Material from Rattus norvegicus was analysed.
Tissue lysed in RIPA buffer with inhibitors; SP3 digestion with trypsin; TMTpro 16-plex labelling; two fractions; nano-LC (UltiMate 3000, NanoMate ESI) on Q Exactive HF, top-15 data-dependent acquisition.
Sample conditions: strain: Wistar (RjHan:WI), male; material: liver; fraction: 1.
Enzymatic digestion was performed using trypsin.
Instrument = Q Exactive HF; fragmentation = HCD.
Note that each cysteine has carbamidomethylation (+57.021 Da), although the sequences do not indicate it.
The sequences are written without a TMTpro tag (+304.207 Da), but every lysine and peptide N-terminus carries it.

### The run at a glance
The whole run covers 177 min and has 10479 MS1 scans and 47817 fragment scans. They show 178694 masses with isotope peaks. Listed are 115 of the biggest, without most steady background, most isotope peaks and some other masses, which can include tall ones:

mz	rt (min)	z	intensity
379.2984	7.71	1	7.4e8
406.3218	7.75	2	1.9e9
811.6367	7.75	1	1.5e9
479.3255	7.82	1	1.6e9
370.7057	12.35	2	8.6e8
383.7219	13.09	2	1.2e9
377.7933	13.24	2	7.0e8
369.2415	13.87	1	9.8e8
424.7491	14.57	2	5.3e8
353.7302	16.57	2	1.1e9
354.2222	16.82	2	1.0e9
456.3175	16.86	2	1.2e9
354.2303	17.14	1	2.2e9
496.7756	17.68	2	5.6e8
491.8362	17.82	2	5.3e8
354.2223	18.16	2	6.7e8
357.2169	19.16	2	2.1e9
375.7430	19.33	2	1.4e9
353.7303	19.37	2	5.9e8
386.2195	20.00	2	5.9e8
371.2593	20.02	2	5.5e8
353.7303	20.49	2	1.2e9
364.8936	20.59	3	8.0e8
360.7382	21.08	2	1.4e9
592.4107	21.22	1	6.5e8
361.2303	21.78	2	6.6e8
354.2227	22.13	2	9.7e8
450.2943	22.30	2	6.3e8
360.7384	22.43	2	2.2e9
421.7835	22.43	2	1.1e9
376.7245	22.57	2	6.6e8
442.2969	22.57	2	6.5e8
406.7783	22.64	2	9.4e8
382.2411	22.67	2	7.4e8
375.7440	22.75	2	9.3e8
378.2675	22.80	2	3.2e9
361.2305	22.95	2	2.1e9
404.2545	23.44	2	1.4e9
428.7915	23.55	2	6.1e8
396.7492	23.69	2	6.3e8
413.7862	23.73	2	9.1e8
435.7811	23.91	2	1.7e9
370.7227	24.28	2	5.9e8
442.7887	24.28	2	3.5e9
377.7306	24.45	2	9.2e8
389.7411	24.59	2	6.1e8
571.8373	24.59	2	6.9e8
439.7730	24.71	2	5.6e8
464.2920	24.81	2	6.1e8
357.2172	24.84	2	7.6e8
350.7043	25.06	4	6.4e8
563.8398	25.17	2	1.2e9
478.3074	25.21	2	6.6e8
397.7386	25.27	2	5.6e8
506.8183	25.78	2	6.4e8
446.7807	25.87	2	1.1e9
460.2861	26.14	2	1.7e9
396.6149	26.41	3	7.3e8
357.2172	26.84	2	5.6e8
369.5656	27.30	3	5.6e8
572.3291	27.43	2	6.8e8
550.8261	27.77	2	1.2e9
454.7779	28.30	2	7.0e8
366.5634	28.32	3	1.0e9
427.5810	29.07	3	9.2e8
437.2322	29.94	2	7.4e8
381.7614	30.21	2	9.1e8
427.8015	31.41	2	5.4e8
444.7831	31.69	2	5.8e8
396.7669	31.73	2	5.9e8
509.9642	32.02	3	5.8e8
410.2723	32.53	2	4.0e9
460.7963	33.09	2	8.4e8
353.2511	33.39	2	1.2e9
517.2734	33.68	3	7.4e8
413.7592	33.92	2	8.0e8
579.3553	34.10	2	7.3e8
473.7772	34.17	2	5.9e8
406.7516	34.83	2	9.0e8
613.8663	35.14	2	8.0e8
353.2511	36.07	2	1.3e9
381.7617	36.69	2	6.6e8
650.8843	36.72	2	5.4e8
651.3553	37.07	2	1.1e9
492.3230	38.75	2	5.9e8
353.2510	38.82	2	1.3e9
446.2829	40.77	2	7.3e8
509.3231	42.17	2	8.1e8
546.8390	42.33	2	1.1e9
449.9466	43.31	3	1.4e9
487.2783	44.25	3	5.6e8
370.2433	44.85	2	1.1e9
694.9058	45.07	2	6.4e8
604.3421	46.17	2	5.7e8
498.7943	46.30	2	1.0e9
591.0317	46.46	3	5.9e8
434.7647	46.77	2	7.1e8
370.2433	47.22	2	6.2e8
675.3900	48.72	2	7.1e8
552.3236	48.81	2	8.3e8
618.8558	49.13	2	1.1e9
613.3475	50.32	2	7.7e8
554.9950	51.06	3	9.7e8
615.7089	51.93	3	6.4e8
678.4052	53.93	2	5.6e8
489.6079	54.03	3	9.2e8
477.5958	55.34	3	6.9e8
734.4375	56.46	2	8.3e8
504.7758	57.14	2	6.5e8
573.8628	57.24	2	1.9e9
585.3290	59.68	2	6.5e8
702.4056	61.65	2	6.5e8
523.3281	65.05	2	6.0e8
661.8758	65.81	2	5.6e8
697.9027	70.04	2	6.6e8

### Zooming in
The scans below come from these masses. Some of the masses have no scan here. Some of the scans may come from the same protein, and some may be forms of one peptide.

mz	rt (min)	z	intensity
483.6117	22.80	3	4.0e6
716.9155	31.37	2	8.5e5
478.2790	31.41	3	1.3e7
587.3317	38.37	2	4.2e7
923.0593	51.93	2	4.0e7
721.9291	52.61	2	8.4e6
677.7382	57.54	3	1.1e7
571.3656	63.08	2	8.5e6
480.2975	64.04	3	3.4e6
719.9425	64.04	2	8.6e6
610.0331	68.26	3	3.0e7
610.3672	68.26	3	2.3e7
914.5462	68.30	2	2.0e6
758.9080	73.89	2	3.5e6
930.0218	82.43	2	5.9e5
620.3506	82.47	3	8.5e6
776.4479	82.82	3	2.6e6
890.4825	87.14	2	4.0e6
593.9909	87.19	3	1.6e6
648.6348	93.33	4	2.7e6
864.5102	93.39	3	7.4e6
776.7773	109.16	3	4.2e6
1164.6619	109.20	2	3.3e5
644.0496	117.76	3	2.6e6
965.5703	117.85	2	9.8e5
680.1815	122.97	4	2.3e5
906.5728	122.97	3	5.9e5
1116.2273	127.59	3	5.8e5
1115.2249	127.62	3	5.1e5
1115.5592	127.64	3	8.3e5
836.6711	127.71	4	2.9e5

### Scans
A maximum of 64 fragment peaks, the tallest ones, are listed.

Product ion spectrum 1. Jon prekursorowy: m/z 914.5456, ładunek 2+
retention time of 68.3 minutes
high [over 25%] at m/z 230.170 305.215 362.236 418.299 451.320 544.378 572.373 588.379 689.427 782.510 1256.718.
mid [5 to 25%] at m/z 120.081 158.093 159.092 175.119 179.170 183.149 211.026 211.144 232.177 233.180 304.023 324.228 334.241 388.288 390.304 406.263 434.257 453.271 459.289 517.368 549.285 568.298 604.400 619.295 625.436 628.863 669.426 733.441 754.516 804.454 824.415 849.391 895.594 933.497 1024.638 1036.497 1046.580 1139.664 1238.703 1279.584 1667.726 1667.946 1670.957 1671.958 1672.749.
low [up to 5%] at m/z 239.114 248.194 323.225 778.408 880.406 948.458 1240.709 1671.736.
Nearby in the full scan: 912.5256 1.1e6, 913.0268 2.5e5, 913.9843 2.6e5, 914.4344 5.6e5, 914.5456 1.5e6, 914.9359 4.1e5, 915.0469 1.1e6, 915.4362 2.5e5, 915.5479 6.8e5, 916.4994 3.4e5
Peak assignments: 183.149 internal-PL-CO; 211.144 internal-PL; 239.114 internal-TH; 305.215 whole tag; 324.228 internal-LPI; 334.241 a1; 362.236 b1; 451.320 y1; 453.271 internal-PIIE; 459.289 b2; 544.378 a3; 568.298 internal-PIIED; 572.373 b3; 588.379 y2; 628.863 y8^2; 669.426 b4; 689.427 y3; 754.516 a5; 782.510 b5; 804.454 y4; 895.594 b6; 933.497 y5; 1024.638 b7; 1046.580 y6; 1139.664 b8; 1238.703 y8-H2O; 1240.709 b9; 1256.718 y8
Putative IDs: {"GPLPIIEDTHK": 0.99}
Likely interfering peptide: EDNEGVFNGSWGGR [z=2] - 175.119 y1; 549.285 b2; 619.295 y6; 849.391 b5; 880.406 y8; 948.458 b6; 1036.497 y10; 1279.584 y12

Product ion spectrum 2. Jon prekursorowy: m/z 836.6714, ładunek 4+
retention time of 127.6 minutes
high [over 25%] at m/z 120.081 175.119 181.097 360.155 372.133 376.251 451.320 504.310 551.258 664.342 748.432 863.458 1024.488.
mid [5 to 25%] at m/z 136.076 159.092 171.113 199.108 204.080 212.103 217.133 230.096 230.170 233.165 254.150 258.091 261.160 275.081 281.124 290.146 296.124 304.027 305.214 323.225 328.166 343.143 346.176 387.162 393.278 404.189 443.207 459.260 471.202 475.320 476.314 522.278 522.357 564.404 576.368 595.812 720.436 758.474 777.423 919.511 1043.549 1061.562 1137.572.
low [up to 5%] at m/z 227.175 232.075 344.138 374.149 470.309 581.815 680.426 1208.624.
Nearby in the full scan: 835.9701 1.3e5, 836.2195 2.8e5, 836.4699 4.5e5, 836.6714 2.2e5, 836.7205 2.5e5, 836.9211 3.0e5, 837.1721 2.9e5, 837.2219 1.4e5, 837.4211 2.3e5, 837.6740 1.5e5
Peak assignments: 120.081 imm(F); 171.113 internal-PT-CO; 175.119 y1; 181.097 internal-PT-H2O; 199.108 internal-PT; 204.080 internal-AC-CO; 227.175 internal-IL; 230.096 internal-PC-CO; 232.075 internal-AC; 233.165 internal-FI-CO; 258.091 internal-PC; 261.160 internal-FI; 275.081 internal-CN; 290.146 y2; 305.214 whole tag; 328.166 internal-PTF-H2O; 346.176 internal-PTF; 360.155 internal-PFD; 372.133 internal-PCN; 374.149 internal-CNV; 376.251 b1; 387.162 y3-NH3; 404.189 y3; 459.260 internal-PTFI; 471.202 internal-PCNV; 476.314 a2; 504.310 b2; 551.258 y4; 664.342 y5; 720.436 a4; 748.432 b4; 777.423 y6; 863.458 b5; 1024.488 y8; 1043.549 b7-H2O; 1061.562 b7; 1137.572 y9; 1208.624 b8
Putative IDs: {"AQPFDPTFILACAPCNVICSILFNDR": 0.99}

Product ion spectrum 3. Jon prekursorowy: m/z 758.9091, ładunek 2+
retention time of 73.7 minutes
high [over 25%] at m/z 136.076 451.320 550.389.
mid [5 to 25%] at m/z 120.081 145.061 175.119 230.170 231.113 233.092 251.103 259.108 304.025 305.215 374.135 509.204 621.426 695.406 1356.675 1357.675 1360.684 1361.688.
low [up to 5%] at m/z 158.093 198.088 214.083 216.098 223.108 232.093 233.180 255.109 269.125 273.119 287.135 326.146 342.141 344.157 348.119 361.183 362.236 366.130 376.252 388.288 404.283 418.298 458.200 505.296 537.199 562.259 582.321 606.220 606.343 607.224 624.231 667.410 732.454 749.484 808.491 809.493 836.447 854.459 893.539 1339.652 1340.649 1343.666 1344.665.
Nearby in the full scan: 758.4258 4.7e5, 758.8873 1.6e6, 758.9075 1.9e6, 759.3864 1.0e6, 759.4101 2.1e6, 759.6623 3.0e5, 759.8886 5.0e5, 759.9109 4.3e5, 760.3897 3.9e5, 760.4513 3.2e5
Peak assignments: 120.081 imm(F); 136.076 imm(Y); 158.093 y1-NH3; 175.119 y1; 273.119 y5-NH3^2; 287.135 y2-NH3; 305.215 whole tag; 344.157 y3-NH3; 361.183 y3; 362.236 b1; 458.200 y4-NH3; 562.259 y5; 582.321 b3; 667.410 a4; 695.406 b4; 808.491 b5
Putative IDs: {"GYGLIFSNGER": 0.99}

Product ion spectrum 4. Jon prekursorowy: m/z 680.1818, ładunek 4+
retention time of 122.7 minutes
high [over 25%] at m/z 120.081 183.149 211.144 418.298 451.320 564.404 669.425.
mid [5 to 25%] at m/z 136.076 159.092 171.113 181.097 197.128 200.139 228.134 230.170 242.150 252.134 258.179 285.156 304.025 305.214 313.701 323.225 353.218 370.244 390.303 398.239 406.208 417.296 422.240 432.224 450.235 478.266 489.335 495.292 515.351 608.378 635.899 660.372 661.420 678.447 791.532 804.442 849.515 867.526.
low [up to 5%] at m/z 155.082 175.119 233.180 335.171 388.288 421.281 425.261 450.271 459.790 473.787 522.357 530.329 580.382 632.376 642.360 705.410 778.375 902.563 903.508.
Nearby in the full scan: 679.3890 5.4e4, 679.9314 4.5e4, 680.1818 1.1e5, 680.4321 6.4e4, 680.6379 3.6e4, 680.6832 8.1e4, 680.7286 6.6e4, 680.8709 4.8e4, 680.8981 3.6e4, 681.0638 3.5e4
Peak assignments: 155.082 internal-PG; 171.113 internal-IG; 183.149 internal-PL-CO; 200.139 internal-NL-CO; 211.144 internal-PL; 228.134 internal-NL; 242.150 internal-LQ; 252.134 internal-PPG; 285.156 internal-IGN; 305.214 whole tag; 390.303 a1; 398.239 internal-IIGN; 418.298 b1; 421.281 internal-PLPI; 450.235 internal-PPGPT; 451.320 y1; 495.292 internal-PIIGN; 515.351 b2; 564.404 y2; 608.378 internal-PIIGNL; 661.420 y3-NH3; 669.425 b4; 678.447 y3; 791.532 y4; 849.515 b6-H2O; 867.526 b6; 902.563 y5-NH3
Putative IDs: {"LPPGPTPLPIIGNLLQLNLK selected as M+1": 0.90}

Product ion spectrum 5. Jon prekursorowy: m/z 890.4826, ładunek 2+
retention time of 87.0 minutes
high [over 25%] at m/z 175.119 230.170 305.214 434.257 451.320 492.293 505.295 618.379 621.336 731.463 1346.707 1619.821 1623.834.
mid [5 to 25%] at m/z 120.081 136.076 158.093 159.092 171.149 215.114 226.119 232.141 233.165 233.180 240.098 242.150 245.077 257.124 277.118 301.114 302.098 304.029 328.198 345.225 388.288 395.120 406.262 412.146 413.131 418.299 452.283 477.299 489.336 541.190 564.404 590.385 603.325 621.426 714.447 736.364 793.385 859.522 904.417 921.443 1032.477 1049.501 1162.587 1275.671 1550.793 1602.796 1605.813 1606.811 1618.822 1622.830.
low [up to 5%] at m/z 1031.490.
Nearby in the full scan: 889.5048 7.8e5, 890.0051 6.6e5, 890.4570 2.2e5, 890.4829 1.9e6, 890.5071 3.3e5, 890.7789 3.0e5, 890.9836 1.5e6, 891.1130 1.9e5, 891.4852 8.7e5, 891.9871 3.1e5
Peak assignments: 120.081 imm(F); 158.093 y1-NH3; 175.119 y1; 215.114 y2-NH3; 232.141 y2; 242.150 internal-LQ; 245.077 internal-DE; 257.124 internal-QQ; 277.118 internal-EF; 301.114 internal-QGD; 302.098 internal-GDE; 305.214 whole tag; 328.198 y3-NH3; 345.225 y3; 406.262 a1; 434.257 b1; 477.299 a2; 492.293 y4; 505.295 b2; 590.385 a3; 603.325 y5-H2O; 618.379 b3; 621.336 y5; 731.463 b4; 736.364 y6; 793.385 y7; 859.522 b5; 904.417 y8-NH3; 921.443 y8; 1031.490 y9-H2O; 1032.477 y9-NH3; 1049.501 y9; 1162.587 y10; 1275.671 y11; 1346.707 y12
Putative IDs: {"EALLQQGDEFLGR": 0.99}

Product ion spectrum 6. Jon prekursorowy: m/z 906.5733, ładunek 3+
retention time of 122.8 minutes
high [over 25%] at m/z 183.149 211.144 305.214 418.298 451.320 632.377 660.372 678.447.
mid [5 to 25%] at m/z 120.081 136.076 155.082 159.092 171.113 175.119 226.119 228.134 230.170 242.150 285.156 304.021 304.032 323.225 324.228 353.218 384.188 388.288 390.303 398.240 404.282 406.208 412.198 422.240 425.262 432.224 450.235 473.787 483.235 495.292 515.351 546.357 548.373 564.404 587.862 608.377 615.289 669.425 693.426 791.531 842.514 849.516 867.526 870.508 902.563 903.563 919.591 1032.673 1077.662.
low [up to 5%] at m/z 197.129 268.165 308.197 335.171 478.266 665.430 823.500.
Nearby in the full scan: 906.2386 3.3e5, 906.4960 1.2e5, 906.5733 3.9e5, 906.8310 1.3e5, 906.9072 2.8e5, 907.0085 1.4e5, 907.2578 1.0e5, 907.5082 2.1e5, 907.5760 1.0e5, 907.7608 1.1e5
Peak assignments: 285.156 internal-IGN; 305.214 whole tag; 308.197 internal-PLP; 324.228 internal-LPI; 390.303 a1; 398.240 internal-IIGN; 418.298 b1; 450.235 internal-PPGPT; 451.320 y1; 495.292 internal-PIIGN; 515.351 b2; 564.404 y2; 608.377 internal-PIIGNL; 669.425 b4; 678.447 y3; 791.531 y4; 849.516 b6-H2O; 867.526 b6; 902.563 y5-NH3; 903.563 y5-NH3 iso1; 919.591 y5; 1032.673 y6; 1077.662 b8
Putative IDs: {"LPPGPTPLPIIGNLLQLNLK selected as M+1": 0.99}

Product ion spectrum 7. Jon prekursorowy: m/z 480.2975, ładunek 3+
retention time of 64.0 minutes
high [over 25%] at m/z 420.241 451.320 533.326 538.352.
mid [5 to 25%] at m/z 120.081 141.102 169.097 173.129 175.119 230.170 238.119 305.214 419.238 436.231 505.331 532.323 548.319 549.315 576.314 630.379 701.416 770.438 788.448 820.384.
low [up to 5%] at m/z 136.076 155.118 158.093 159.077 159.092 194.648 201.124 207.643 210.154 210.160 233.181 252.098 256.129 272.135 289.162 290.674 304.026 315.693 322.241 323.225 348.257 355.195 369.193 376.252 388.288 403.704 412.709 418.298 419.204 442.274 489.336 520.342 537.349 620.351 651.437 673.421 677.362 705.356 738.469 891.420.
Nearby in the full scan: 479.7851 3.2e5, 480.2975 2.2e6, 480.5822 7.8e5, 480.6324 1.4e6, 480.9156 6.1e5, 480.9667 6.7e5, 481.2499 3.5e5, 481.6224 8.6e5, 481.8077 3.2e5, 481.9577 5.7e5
Peak assignments: 141.102 internal-PA-CO; 159.077 internal-AS; 169.097 internal-PA; 173.129 internal-SL-CO; 201.124 internal-SL; 238.119 internal-PAS-H2O; 256.129 internal-PAS; 305.214 whole tag; 420.241 b1; 451.320 y1; 505.331 a2; 520.342 y2-H2O; 533.326 b2; 538.352 y2; 630.379 b3; 651.437 y3; 673.421 a4; 701.416 b4; 738.469 y4; 770.438 b5-H2O; 788.448 b5
Putative IDs: {"DIPASLSK": 0.99}

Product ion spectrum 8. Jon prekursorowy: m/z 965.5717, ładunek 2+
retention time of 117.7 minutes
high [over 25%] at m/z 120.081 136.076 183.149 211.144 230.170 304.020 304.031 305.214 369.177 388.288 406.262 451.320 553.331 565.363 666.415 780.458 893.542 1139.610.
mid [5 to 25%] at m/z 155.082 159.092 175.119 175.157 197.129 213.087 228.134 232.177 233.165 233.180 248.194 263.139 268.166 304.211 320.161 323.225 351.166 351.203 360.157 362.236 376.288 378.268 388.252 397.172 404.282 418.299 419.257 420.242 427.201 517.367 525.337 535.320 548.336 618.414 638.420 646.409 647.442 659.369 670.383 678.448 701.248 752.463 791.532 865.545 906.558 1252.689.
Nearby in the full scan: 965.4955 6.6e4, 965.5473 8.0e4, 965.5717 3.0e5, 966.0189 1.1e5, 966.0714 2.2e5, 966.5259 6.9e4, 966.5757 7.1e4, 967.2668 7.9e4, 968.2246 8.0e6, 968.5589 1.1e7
Peak assignments: 120.081 imm(F); 228.134 internal-LN; 305.214 whole tag; 360.157 internal-LMD; 378.268 a1; 406.262 b1; 451.320 y1; 525.337 a2; 535.320 b2-H2O; 548.336 y2-NH3; 553.331 b2; 565.363 y2; 638.420 a3; 666.415 b3; 678.448 y3; 752.463 a4; 780.458 b4; 791.532 y4; 865.545 a5; 893.542 b5; 906.558 y5; 1139.610 b7; 1252.689 b8
Putative IDs: {"TFLNLMDLLNK": 0.99}

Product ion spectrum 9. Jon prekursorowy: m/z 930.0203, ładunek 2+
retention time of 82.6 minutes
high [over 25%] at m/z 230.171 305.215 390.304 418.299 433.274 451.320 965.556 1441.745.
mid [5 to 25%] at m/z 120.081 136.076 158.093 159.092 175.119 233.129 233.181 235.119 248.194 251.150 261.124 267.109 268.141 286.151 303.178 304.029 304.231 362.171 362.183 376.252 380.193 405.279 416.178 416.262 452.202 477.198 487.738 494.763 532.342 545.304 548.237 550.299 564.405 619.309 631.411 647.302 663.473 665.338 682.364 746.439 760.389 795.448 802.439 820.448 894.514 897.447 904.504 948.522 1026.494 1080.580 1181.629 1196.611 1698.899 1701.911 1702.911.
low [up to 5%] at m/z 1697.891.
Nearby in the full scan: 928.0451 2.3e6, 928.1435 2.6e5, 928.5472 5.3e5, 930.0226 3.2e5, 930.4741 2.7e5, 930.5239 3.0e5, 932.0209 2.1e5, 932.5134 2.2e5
Peak assignments: 136.076 imm(Y); 158.093 y1-NH3; 175.119 y1; 233.129 internal-PY-CO; 251.150 internal-LH; 261.124 internal-PY; 267.109 internal-HE; 286.151 y2-NH3; 303.178 y2; 305.215 whole tag; 362.171 internal-PYT; 362.183 internal-LHE-H2O; 380.193 internal-LHE; 390.304 a1; 416.262 y3; 418.299 b1; 477.198 internal-PYTD; 545.304 y4; 548.237 internal-PYTDA; 647.302 internal-PYTDAV; 665.338 y5-NH3; 682.364 y5; 795.448 y6; 894.514 y7; 948.522 y8-NH3; 965.556 y8; 1080.580 y9; 1181.629 y10; 1441.745 y12
Putative IDs: {"LPYTDAVLHEIQR": 0.99}

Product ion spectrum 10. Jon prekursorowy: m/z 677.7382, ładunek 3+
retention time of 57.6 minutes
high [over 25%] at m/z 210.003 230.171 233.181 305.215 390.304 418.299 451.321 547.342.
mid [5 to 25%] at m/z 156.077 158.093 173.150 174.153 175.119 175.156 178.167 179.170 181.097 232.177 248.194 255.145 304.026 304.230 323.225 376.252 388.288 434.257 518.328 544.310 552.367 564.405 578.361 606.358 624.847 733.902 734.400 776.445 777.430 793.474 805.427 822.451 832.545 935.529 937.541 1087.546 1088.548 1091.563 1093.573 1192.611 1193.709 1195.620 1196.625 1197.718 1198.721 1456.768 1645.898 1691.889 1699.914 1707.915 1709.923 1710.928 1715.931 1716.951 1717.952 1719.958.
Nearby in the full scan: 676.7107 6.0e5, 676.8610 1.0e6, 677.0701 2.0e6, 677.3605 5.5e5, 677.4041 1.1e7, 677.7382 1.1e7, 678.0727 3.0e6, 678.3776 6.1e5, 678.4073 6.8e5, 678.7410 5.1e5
Peak assignments: 305.215 whole tag; 390.304 a1; 418.299 b1; 451.321 y1; 547.342 b2; 564.405 y2; 733.902 b7^2; 734.400 b7^2 iso1; 776.445 y4-NH3; 777.430 a4; 793.474 y4; 805.427 b4
Putative IDs: {"IEEEKDNLK selected as M+1": 0.99}

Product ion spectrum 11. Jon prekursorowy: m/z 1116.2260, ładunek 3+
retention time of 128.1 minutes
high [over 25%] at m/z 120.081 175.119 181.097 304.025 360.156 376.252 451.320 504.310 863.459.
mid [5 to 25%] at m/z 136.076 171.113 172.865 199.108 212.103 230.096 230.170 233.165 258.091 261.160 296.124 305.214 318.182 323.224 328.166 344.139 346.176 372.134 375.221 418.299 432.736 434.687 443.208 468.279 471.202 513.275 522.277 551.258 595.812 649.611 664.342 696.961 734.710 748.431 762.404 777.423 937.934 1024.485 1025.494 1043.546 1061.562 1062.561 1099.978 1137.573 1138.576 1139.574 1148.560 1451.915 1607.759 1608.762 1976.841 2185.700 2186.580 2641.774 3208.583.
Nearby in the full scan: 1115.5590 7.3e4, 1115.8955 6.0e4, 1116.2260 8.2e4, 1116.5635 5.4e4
Peak assignments: 120.081 imm(F); 171.113 internal-PT-CO; 175.119 y1; 181.097 internal-PT-H2O; 199.108 internal-PT; 230.096 internal-PC-CO; 233.165 internal-FI-CO; 258.091 internal-PC; 261.160 internal-FI; 305.214 whole tag; 328.166 internal-PTF-H2O; 346.176 internal-PTF; 360.156 internal-PFD; 372.134 internal-PCN; 376.252 b1; 432.736 y7^2; 471.202 internal-PCNV; 504.310 b2; 551.258 y4; 664.342 y5; 748.431 b4; 777.423 y6; 863.459 b5; 1024.485 y8; 1025.494 y8 iso1; 1043.546 b7-H2O; 1061.562 b7; 1062.561 b7 iso1; 1137.573 y9; 1138.576 y9 iso1; 1139.574 y9 iso2; 1607.759 y13; 1608.762 y13 iso1
Putative IDs: {"AQPFDPTFILACAPCNVICSILFNDR selected as M+3": 0.80, "AQPFDPTFILACAPCN[Deamidated]VICSILFNDR selected as M+2": 0.20}
The extra dalton could be deamidation or an isotope peak.

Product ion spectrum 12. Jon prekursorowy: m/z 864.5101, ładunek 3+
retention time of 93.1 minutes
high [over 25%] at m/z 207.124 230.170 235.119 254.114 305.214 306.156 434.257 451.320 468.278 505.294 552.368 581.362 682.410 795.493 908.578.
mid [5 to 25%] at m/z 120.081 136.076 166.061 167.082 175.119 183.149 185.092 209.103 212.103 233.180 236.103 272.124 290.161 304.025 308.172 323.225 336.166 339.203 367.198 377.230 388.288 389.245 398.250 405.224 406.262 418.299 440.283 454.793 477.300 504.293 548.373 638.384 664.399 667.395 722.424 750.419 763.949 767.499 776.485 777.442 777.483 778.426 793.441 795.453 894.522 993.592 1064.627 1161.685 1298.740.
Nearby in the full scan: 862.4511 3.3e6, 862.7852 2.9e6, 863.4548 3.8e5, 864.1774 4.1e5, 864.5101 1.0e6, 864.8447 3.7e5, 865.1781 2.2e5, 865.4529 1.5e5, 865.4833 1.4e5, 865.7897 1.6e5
Peak assignments: 136.076 imm(Y); 167.082 internal-PS-H2O; 185.092 internal-PS; 207.124 internal-PH-CO; 209.103 internal-HA; 235.119 internal-PH; 254.114 internal-PSS-H2O; 272.124 internal-PSS; 305.214 whole tag; 306.156 internal-PHA; 308.172 internal-HAV; 405.224 internal-PHAV; 440.283 a1; 451.320 y1; 468.278 b1; 504.293 internal-PHAVV; 505.294 internal-PHAVV iso1; 552.368 y2; 581.362 b2; 664.399 b3-H2O; 667.395 y3; 682.410 b3; 763.949 b11^2; 767.499 a4; 777.442 y4-H2O; 777.483 b4-H2O; 778.426 y4-NH3; 793.441 y12^2; 795.453 y4; 795.493 b4; 894.522 y5; 908.578 b5; 993.592 y6; 1064.627 y7; 1161.685 b8-H2O; 1298.740 y9
Putative IDs: {"YITLLPSSLPHAVVQDTK selected as M+1": 0.99}

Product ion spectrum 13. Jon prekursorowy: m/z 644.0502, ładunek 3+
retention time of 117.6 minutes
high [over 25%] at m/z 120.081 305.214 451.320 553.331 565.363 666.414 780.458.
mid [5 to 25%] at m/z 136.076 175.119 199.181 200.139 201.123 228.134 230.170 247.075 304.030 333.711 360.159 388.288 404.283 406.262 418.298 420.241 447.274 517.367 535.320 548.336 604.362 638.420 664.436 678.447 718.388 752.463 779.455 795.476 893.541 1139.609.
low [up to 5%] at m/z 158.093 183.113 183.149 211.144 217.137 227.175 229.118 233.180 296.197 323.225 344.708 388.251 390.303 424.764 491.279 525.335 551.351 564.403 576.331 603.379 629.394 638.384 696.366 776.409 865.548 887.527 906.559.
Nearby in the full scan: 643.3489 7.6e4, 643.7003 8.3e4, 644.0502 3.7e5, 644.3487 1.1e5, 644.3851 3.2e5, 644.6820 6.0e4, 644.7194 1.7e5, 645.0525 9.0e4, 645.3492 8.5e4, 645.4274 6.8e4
Same neutral mass as scan 8, in a different charge state and at about the same time. The peaks in common include that scan's b3, b4, b5, b7, y1, y2, y3 and y5.
Peak assignments: 120.081 imm(F); 199.181 internal-LL-CO; 200.139 internal-LN-CO; 201.123 internal-DL-CO; 227.175 internal-LL; 228.134 internal-LN; 229.118 internal-DL; 247.075 internal-MD; 305.214 whole tag; 360.159 internal-LMD; 406.262 b1; 451.320 y1; 525.335 a2; 535.320 b2-H2O; 548.336 y2-NH3; 553.331 b2; 565.363 y2; 638.420 a3; 666.414 b3; 678.447 y3; 752.463 a4; 780.458 b4; 865.548 a5; 893.541 b5; 906.559 y5; 1139.609 b7
Putative IDs: {"TFLNLMDLLNK": 0.99}

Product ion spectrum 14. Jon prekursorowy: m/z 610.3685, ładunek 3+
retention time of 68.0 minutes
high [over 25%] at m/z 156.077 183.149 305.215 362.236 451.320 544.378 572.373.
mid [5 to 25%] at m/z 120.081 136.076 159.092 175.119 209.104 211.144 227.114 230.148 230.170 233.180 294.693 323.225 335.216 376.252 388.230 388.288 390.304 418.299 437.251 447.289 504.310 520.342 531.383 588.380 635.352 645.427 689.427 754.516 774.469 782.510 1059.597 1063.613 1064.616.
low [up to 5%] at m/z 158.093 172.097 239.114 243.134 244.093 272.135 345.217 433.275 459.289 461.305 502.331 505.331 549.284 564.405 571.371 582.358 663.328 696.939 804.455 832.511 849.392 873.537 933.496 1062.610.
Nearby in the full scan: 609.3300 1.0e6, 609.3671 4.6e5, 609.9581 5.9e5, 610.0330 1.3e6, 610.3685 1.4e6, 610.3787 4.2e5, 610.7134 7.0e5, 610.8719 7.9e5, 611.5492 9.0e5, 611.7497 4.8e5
Peak assignments: 294.693 y2^2; 305.215 whole tag; 345.217 y3^2; 362.236 b1; 451.320 y1; 459.289 b2; 544.378 a3; 572.373 b3; 588.380 y2; 689.427 y3; 754.516 a5; 782.510 b5; 804.455 y4; 933.496 y5
Putative IDs: {"GPLPIIEDTHK selected as M+1": 0.99}

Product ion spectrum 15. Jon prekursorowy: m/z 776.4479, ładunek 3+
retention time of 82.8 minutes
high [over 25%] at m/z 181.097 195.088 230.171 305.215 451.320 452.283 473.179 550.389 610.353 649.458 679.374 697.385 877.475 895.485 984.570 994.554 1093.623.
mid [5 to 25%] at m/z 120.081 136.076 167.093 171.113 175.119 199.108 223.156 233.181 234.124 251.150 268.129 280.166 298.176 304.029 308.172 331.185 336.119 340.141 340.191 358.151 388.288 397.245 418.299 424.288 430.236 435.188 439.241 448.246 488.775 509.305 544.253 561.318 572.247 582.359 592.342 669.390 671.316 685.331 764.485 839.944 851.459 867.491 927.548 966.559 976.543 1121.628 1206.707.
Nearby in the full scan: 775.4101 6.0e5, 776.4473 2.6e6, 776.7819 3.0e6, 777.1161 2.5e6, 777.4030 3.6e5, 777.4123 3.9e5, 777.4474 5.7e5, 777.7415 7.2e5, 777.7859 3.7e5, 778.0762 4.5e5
Peak assignments: 120.081 imm(F); 136.076 imm(Y); 167.093 internal-HG-CO; 171.113 internal-PT-CO; 181.097 internal-PT-H2O; 195.088 internal-HG; 199.108 internal-PT; 223.156 internal-LH-CO; 251.150 internal-LH; 280.166 internal-PTV-H2O; 298.176 internal-PTV; 305.215 whole tag; 308.172 internal-LHG; 336.119 internal-GYD; 358.151 internal-HGY; 397.245 internal-PTVV; 424.288 a1; 435.188 internal-GYDV; 451.320 y1; 452.283 b1; 473.179 internal-HGYD; 509.305 b2; 550.389 y2; 561.318 y7^2; 582.359 a3; 592.342 b3-H2O; 610.353 b3; 649.458 y3; 669.390 a4; 679.374 b4-H2O; 697.385 b4; 764.485 y4; 839.944 b13^2; 867.491 a6; 877.475 b6-H2O; 895.485 b6; 927.548 y5; 966.559 y6-H2O; 976.543 b7-H2O; 984.570 y6; 994.554 b7; 1093.623 b8; 1121.628 y7; 1206.707 b9
Putative IDs: {"FGTSPTVVLHGYDVVK": 0.99}

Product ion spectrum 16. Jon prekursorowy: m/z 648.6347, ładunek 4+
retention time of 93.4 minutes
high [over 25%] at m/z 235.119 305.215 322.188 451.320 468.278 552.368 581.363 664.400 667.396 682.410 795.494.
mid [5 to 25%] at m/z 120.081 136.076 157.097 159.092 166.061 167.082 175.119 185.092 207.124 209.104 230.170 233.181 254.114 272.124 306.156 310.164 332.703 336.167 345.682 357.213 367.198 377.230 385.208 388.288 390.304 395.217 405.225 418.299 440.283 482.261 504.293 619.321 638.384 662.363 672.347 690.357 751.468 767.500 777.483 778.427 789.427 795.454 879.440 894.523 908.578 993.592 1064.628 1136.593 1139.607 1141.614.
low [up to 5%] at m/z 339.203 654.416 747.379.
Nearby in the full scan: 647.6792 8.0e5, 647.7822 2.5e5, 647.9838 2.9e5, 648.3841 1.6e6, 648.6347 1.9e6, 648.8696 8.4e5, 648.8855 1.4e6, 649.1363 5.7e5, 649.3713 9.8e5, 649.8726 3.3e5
Peak assignments: 136.076 imm(Y); 157.097 internal-PS-CO; 167.082 internal-PS-H2O; 185.092 internal-PS; 207.124 internal-PH-CO; 209.104 internal-HA; 235.119 internal-PH; 254.114 internal-PSS-H2O; 272.124 internal-PSS; 305.215 whole tag; 306.156 internal-PHA; 385.208 internal-LPSS; 405.225 internal-PHAV; 440.283 a1; 451.320 y1; 468.278 b1; 482.261 internal-PSSLP; 504.293 internal-PHAVV; 552.368 y2; 581.363 b2; 619.321 internal-PSSLPH; 654.416 a3; 664.400 b3-H2O; 667.396 y3; 682.410 b3; 767.500 a4; 777.483 b4-H2O; 778.427 y4-NH3; 795.454 y4; 795.494 b4; 894.523 y5; 908.578 b5; 993.592 y6; 1064.628 y7
Putative IDs: {"YITLLPSSLPHAVVQDTK selected as M+1": 0.99}

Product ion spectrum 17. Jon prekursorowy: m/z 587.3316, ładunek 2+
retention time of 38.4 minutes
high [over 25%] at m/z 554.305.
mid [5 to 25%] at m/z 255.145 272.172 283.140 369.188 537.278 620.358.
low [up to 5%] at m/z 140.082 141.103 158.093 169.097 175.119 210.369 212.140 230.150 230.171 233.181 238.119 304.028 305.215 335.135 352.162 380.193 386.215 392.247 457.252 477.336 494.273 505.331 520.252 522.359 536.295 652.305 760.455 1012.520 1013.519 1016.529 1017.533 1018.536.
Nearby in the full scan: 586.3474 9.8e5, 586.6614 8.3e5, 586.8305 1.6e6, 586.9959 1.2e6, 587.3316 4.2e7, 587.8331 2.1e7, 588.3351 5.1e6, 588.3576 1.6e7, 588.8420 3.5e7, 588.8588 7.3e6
Peak assignments: 141.103 internal-PA-CO; 158.093 y1-NH3; 169.097 internal-PA; 175.119 y1; 255.145 y2-NH3; 272.172 y2; 283.140 internal-PAN; 305.215 whole tag; 369.188 y3-NH3; 380.193 internal-PANP; 386.215 y3; 392.247 b1; 457.252 y4; 477.336 a2; 505.331 b2; 537.278 y5-NH3; 554.305 y5; 620.358 b3; 652.305 y6-NH3
Putative IDs: {"SLDPANPR": 0.99}

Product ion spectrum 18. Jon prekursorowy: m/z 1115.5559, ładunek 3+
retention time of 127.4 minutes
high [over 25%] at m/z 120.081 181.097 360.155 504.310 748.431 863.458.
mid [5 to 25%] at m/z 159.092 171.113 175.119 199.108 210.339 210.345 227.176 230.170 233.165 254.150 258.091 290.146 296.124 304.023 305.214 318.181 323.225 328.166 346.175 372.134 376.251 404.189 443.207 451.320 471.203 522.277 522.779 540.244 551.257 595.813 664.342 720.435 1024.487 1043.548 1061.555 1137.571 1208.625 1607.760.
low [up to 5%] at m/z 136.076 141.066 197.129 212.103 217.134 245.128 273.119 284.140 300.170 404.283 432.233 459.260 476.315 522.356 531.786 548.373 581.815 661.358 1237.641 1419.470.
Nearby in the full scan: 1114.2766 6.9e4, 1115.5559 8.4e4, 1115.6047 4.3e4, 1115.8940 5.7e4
Peak assignments: 120.081 imm(F); 171.113 internal-PT-CO; 175.119 y1; 181.097 internal-PT-H2O; 199.108 internal-PT; 217.134 internal-PF-CO; 227.176 internal-IL; 245.128 internal-PF; 258.091 internal-PC; 273.119 y2-NH3; 290.146 y2; 305.214 whole tag; 328.166 internal-PTF-H2O; 346.175 internal-PTF; 360.155 internal-PFD; 372.134 internal-PCN; 376.251 b1; 404.189 y3; 459.260 internal-PTFI; 471.203 internal-PCNV; 476.315 a2; 504.310 b2; 551.257 y4; 664.342 y5; 720.435 a4; 748.431 b4; 863.458 b5; 1024.487 y8; 1043.548 b7-H2O; 1061.555 b7; 1137.571 y9; 1208.625 b8; 1607.760 y13
Putative IDs: {"AQPFDPTFILACAPCNVICSILFNDR selected as M+1": 0.95}

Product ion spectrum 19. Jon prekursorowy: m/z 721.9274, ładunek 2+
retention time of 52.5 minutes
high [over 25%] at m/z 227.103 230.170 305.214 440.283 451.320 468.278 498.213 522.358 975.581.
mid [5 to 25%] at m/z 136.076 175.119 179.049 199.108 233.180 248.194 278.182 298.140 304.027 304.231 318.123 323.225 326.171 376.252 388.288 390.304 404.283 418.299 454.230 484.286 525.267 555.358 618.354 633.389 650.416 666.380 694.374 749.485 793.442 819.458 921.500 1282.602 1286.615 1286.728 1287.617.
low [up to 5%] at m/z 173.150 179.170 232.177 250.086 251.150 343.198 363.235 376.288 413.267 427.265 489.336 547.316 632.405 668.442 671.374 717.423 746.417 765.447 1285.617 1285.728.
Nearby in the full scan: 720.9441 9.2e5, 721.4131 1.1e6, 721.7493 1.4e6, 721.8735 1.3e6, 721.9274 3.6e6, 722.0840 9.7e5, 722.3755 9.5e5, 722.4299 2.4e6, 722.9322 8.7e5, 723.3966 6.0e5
Peak assignments: 136.076 imm(Y); 199.108 internal-PE-CO; 227.103 internal-PE; 305.214 whole tag; 326.171 internal-PEV; 440.283 a1; 451.320 y1; 454.230 internal-PEVQ; 468.278 b1; 522.358 y2; 525.267 internal-PEVQA; 547.316 b2-H2O; 632.405 y3-H2O; 633.389 y3-NH3; 650.416 y3; 666.380 a3; 694.374 b3; 749.485 y4; 765.447 a4; 793.442 b4; 921.500 b5; 975.581 y6
Putative IDs: {"YPEVQAK": 0.99}

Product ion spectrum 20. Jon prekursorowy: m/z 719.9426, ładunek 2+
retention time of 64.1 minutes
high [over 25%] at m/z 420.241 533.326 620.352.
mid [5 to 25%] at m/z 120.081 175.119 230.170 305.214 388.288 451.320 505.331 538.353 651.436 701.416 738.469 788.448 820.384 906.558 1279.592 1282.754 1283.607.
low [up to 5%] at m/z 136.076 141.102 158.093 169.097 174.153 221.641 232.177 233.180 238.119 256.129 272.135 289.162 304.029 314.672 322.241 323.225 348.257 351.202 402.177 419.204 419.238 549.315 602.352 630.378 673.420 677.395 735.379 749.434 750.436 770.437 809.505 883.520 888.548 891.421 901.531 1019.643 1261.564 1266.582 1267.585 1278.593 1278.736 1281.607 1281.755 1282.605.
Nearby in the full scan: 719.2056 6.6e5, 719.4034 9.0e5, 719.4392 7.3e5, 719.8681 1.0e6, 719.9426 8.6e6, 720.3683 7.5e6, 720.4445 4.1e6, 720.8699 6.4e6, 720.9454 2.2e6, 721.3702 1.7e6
The same neutral mass as scan 7, at another charge and at about the same time. The peaks in common include that scan's b2, b3, b4, b5, y1, y2, y3 and y4.
Peak assignments: 141.102 internal-PA-CO; 169.097 internal-PA; 238.119 internal-PAS-H2O; 256.129 internal-PAS; 305.214 whole tag; 420.241 b1; 451.320 y1; 505.331 a2; 533.326 b2; 538.353 y2; 630.378 b3; 651.436 y3; 673.420 a4; 701.416 b4; 738.469 y4; 770.437 b5-H2O; 788.448 b5; 809.505 y5; 883.520 b6-H2O; 888.548 y6-H2O; 901.531 b6; 906.558 y6; 1019.643 y7
Putative IDs: {"DIPASLSK": 0.99}

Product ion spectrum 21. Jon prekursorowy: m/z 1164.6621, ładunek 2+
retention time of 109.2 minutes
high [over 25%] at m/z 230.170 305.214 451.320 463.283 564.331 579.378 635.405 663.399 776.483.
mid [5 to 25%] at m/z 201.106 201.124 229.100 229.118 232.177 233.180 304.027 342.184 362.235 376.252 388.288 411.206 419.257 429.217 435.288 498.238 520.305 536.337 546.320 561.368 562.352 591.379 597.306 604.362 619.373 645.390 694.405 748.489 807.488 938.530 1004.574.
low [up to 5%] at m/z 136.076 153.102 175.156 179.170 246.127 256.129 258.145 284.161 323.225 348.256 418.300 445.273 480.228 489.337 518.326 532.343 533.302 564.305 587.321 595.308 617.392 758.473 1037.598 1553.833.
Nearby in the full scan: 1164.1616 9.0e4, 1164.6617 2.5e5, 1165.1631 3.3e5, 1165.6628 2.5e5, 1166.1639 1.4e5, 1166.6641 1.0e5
Peak assignments: 201.106 internal-PM-CO; 201.124 internal-TV; 229.100 internal-PM; 229.118 internal-LD; 305.214 whole tag; 342.184 internal-LPM; 362.235 b1; 429.217 internal-PMLS; 435.288 a2; 445.273 b2-H2O; 451.320 y1; 463.283 b2; 536.337 a3; 546.320 b3-H2O; 561.368 y2-H2O; 562.352 y2-NH3; 564.331 b3; 579.378 y2; 635.405 a4; 645.390 b4-H2O; 663.399 b4; 694.405 y3; 748.489 a5; 758.473 b5-H2O; 776.483 b5; 807.488 y4; 938.530 y5; 1004.574 b7; 1037.598 y6
Putative IDs: {"GTTVLPMLSSVMLDQK": 0.99}

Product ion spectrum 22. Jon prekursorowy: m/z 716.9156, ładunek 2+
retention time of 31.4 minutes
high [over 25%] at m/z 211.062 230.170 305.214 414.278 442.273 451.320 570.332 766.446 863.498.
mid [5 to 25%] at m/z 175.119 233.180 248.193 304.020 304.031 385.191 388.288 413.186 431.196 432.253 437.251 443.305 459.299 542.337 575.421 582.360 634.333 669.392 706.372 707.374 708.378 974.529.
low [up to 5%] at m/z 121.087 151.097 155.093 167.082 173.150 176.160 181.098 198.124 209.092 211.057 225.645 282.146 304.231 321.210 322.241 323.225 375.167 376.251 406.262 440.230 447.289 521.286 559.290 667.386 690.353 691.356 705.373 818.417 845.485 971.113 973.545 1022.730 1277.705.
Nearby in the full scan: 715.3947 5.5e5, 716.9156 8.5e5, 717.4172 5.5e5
Peak assignments: 282.146 internal-PPS; 305.214 whole tag; 413.186 internal-PPSM; 414.278 a1; 432.253 y5^2; 442.273 b1; 451.320 y1; 542.337 a2; 570.332 b2; 582.360 y2; 667.386 b3; 669.392 y3; 766.446 y4; 845.485 y5-H2O; 863.498 y5; 973.545 y6-H2O; 974.529 y6-NH3
Putative IDs: {"HQPPSMK": 0.99}

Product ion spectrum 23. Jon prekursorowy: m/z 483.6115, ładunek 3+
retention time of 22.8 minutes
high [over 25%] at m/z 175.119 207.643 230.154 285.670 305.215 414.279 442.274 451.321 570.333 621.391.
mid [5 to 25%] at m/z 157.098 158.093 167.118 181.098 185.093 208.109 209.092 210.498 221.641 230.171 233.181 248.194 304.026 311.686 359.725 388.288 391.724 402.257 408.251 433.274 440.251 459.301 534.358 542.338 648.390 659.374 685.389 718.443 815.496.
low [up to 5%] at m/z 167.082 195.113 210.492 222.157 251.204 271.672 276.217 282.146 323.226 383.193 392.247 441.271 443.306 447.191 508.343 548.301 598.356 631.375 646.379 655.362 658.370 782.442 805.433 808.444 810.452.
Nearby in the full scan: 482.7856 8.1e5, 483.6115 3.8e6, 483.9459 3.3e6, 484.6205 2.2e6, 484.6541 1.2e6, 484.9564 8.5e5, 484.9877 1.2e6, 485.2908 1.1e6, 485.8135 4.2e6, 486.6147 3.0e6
Relative to scan 22, this peptide measures about 16.00 Da heavier. The peaks in common include scan 22's b1, b2 and y1. Moved by the same mass, divided by the ion's charge: that scan's y2 to 598.356, y3 to 685.389, y4 to 782.442, y5^2 to 440.251.
Peak assignments: 221.641 b1^2; 282.146 internal-PPS; 285.670 b2^2; 305.215 whole tag; 359.725 y4-CH4SO^2; 391.724 y4^2; 408.251 y5-CH4SO^2; 414.279 a1; 440.251 y5^2; 442.274 b1; 451.321 y1; 534.358 y2-CH4SO; 542.338 a2; 570.333 b2; 598.356 y2; 621.391 y3-CH4SO; 685.389 y3; 718.443 y4-CH4SO; 782.442 y4; 815.496 y5-CH4SO
Putative IDs: {"HQPPSM[Oxidation]K": 0.99}

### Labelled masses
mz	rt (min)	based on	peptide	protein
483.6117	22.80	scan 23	HQPPSM[Oxidation]K	Cyp2c23
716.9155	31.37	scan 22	HQPPSMK	Cyp2c23
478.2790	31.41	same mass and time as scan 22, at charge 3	HQPPSMK	Cyp2c23
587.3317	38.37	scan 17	SLDPANPR	Cyp2c23
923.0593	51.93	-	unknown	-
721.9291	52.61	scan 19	YPEVQAK	Cyp2c23
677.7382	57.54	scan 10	IEEEKDNLK selected as M+1	Cyp2c23
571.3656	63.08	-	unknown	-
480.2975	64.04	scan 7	DIPASLSK	Cyp2c23
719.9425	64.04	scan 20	DIPASLSK	Cyp2c23
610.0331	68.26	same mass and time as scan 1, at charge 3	GPLPIIEDTHK	Cyp2c23
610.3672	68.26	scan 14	GPLPIIEDTHK selected as M+1	Cyp2c23
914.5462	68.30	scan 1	GPLPIIEDTHK	Cyp2c23
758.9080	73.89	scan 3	GYGLIFSNGER	Cyp2c23
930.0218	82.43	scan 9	LPYTDAVLHEIQR	Cyp2c23
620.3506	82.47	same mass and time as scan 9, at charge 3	LPYTDAVLHEIQR	Cyp2c23
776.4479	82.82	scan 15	FGTSPTVVLHGYDVVK	Cyp2c23
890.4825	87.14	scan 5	EALLQQGDEFLGR	Cyp2c23
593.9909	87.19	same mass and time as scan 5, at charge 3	EALLQQGDEFLGR	Cyp2c23
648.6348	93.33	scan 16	YITLLPSSLPHAVVQDTK selected as M+1	Cyp2c23
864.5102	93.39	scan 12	YITLLPSSLPHAVVQDTK selected as M+1	Cyp2c23
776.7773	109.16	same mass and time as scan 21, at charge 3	GTTVLPMLSSVMLDQK	Cyp2c23
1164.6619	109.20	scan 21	GTTVLPMLSSVMLDQK	Cyp2c23
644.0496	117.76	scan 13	TFLNLMDLLNK	Cyp2c23
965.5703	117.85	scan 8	TFLNLMDLLNK	Cyp2c23
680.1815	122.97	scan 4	LPPGPTPLPIIGNLLQLNLK selected as M+1	Cyp2c23
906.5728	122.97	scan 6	LPPGPTPLPIIGNLLQLNLK selected as M+1	Cyp2c23
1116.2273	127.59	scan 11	AQPFDPTFILACAPCNVICSILFNDR selected as M+3 (uncertain)	Cyp2c23
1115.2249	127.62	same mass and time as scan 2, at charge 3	AQPFDPTFILACAPCNVICSILFNDR	Cyp2c23
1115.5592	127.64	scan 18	AQPFDPTFILACAPCNVICSILFNDR selected as M+1	Cyp2c23
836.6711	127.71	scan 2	AQPFDPTFILACAPCNVICSILFNDR	Cyp2c23

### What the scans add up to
- Scans 1, 2, 3, 4, 5, 6, 7, 8, 9, 10, 11, 12, 13, 14, 15, 16, 17, 18, 19, 20, 21, 22 and 23: 15 peptides of Cytochrome P450 2C23 (Cyp2c23, P24470). These scans cover residues 33-60, 73-123, 165-190, 197-207, 258-265, 275-283, 320-326, 338-344, 349-379 and 388-403 of its 494 residues.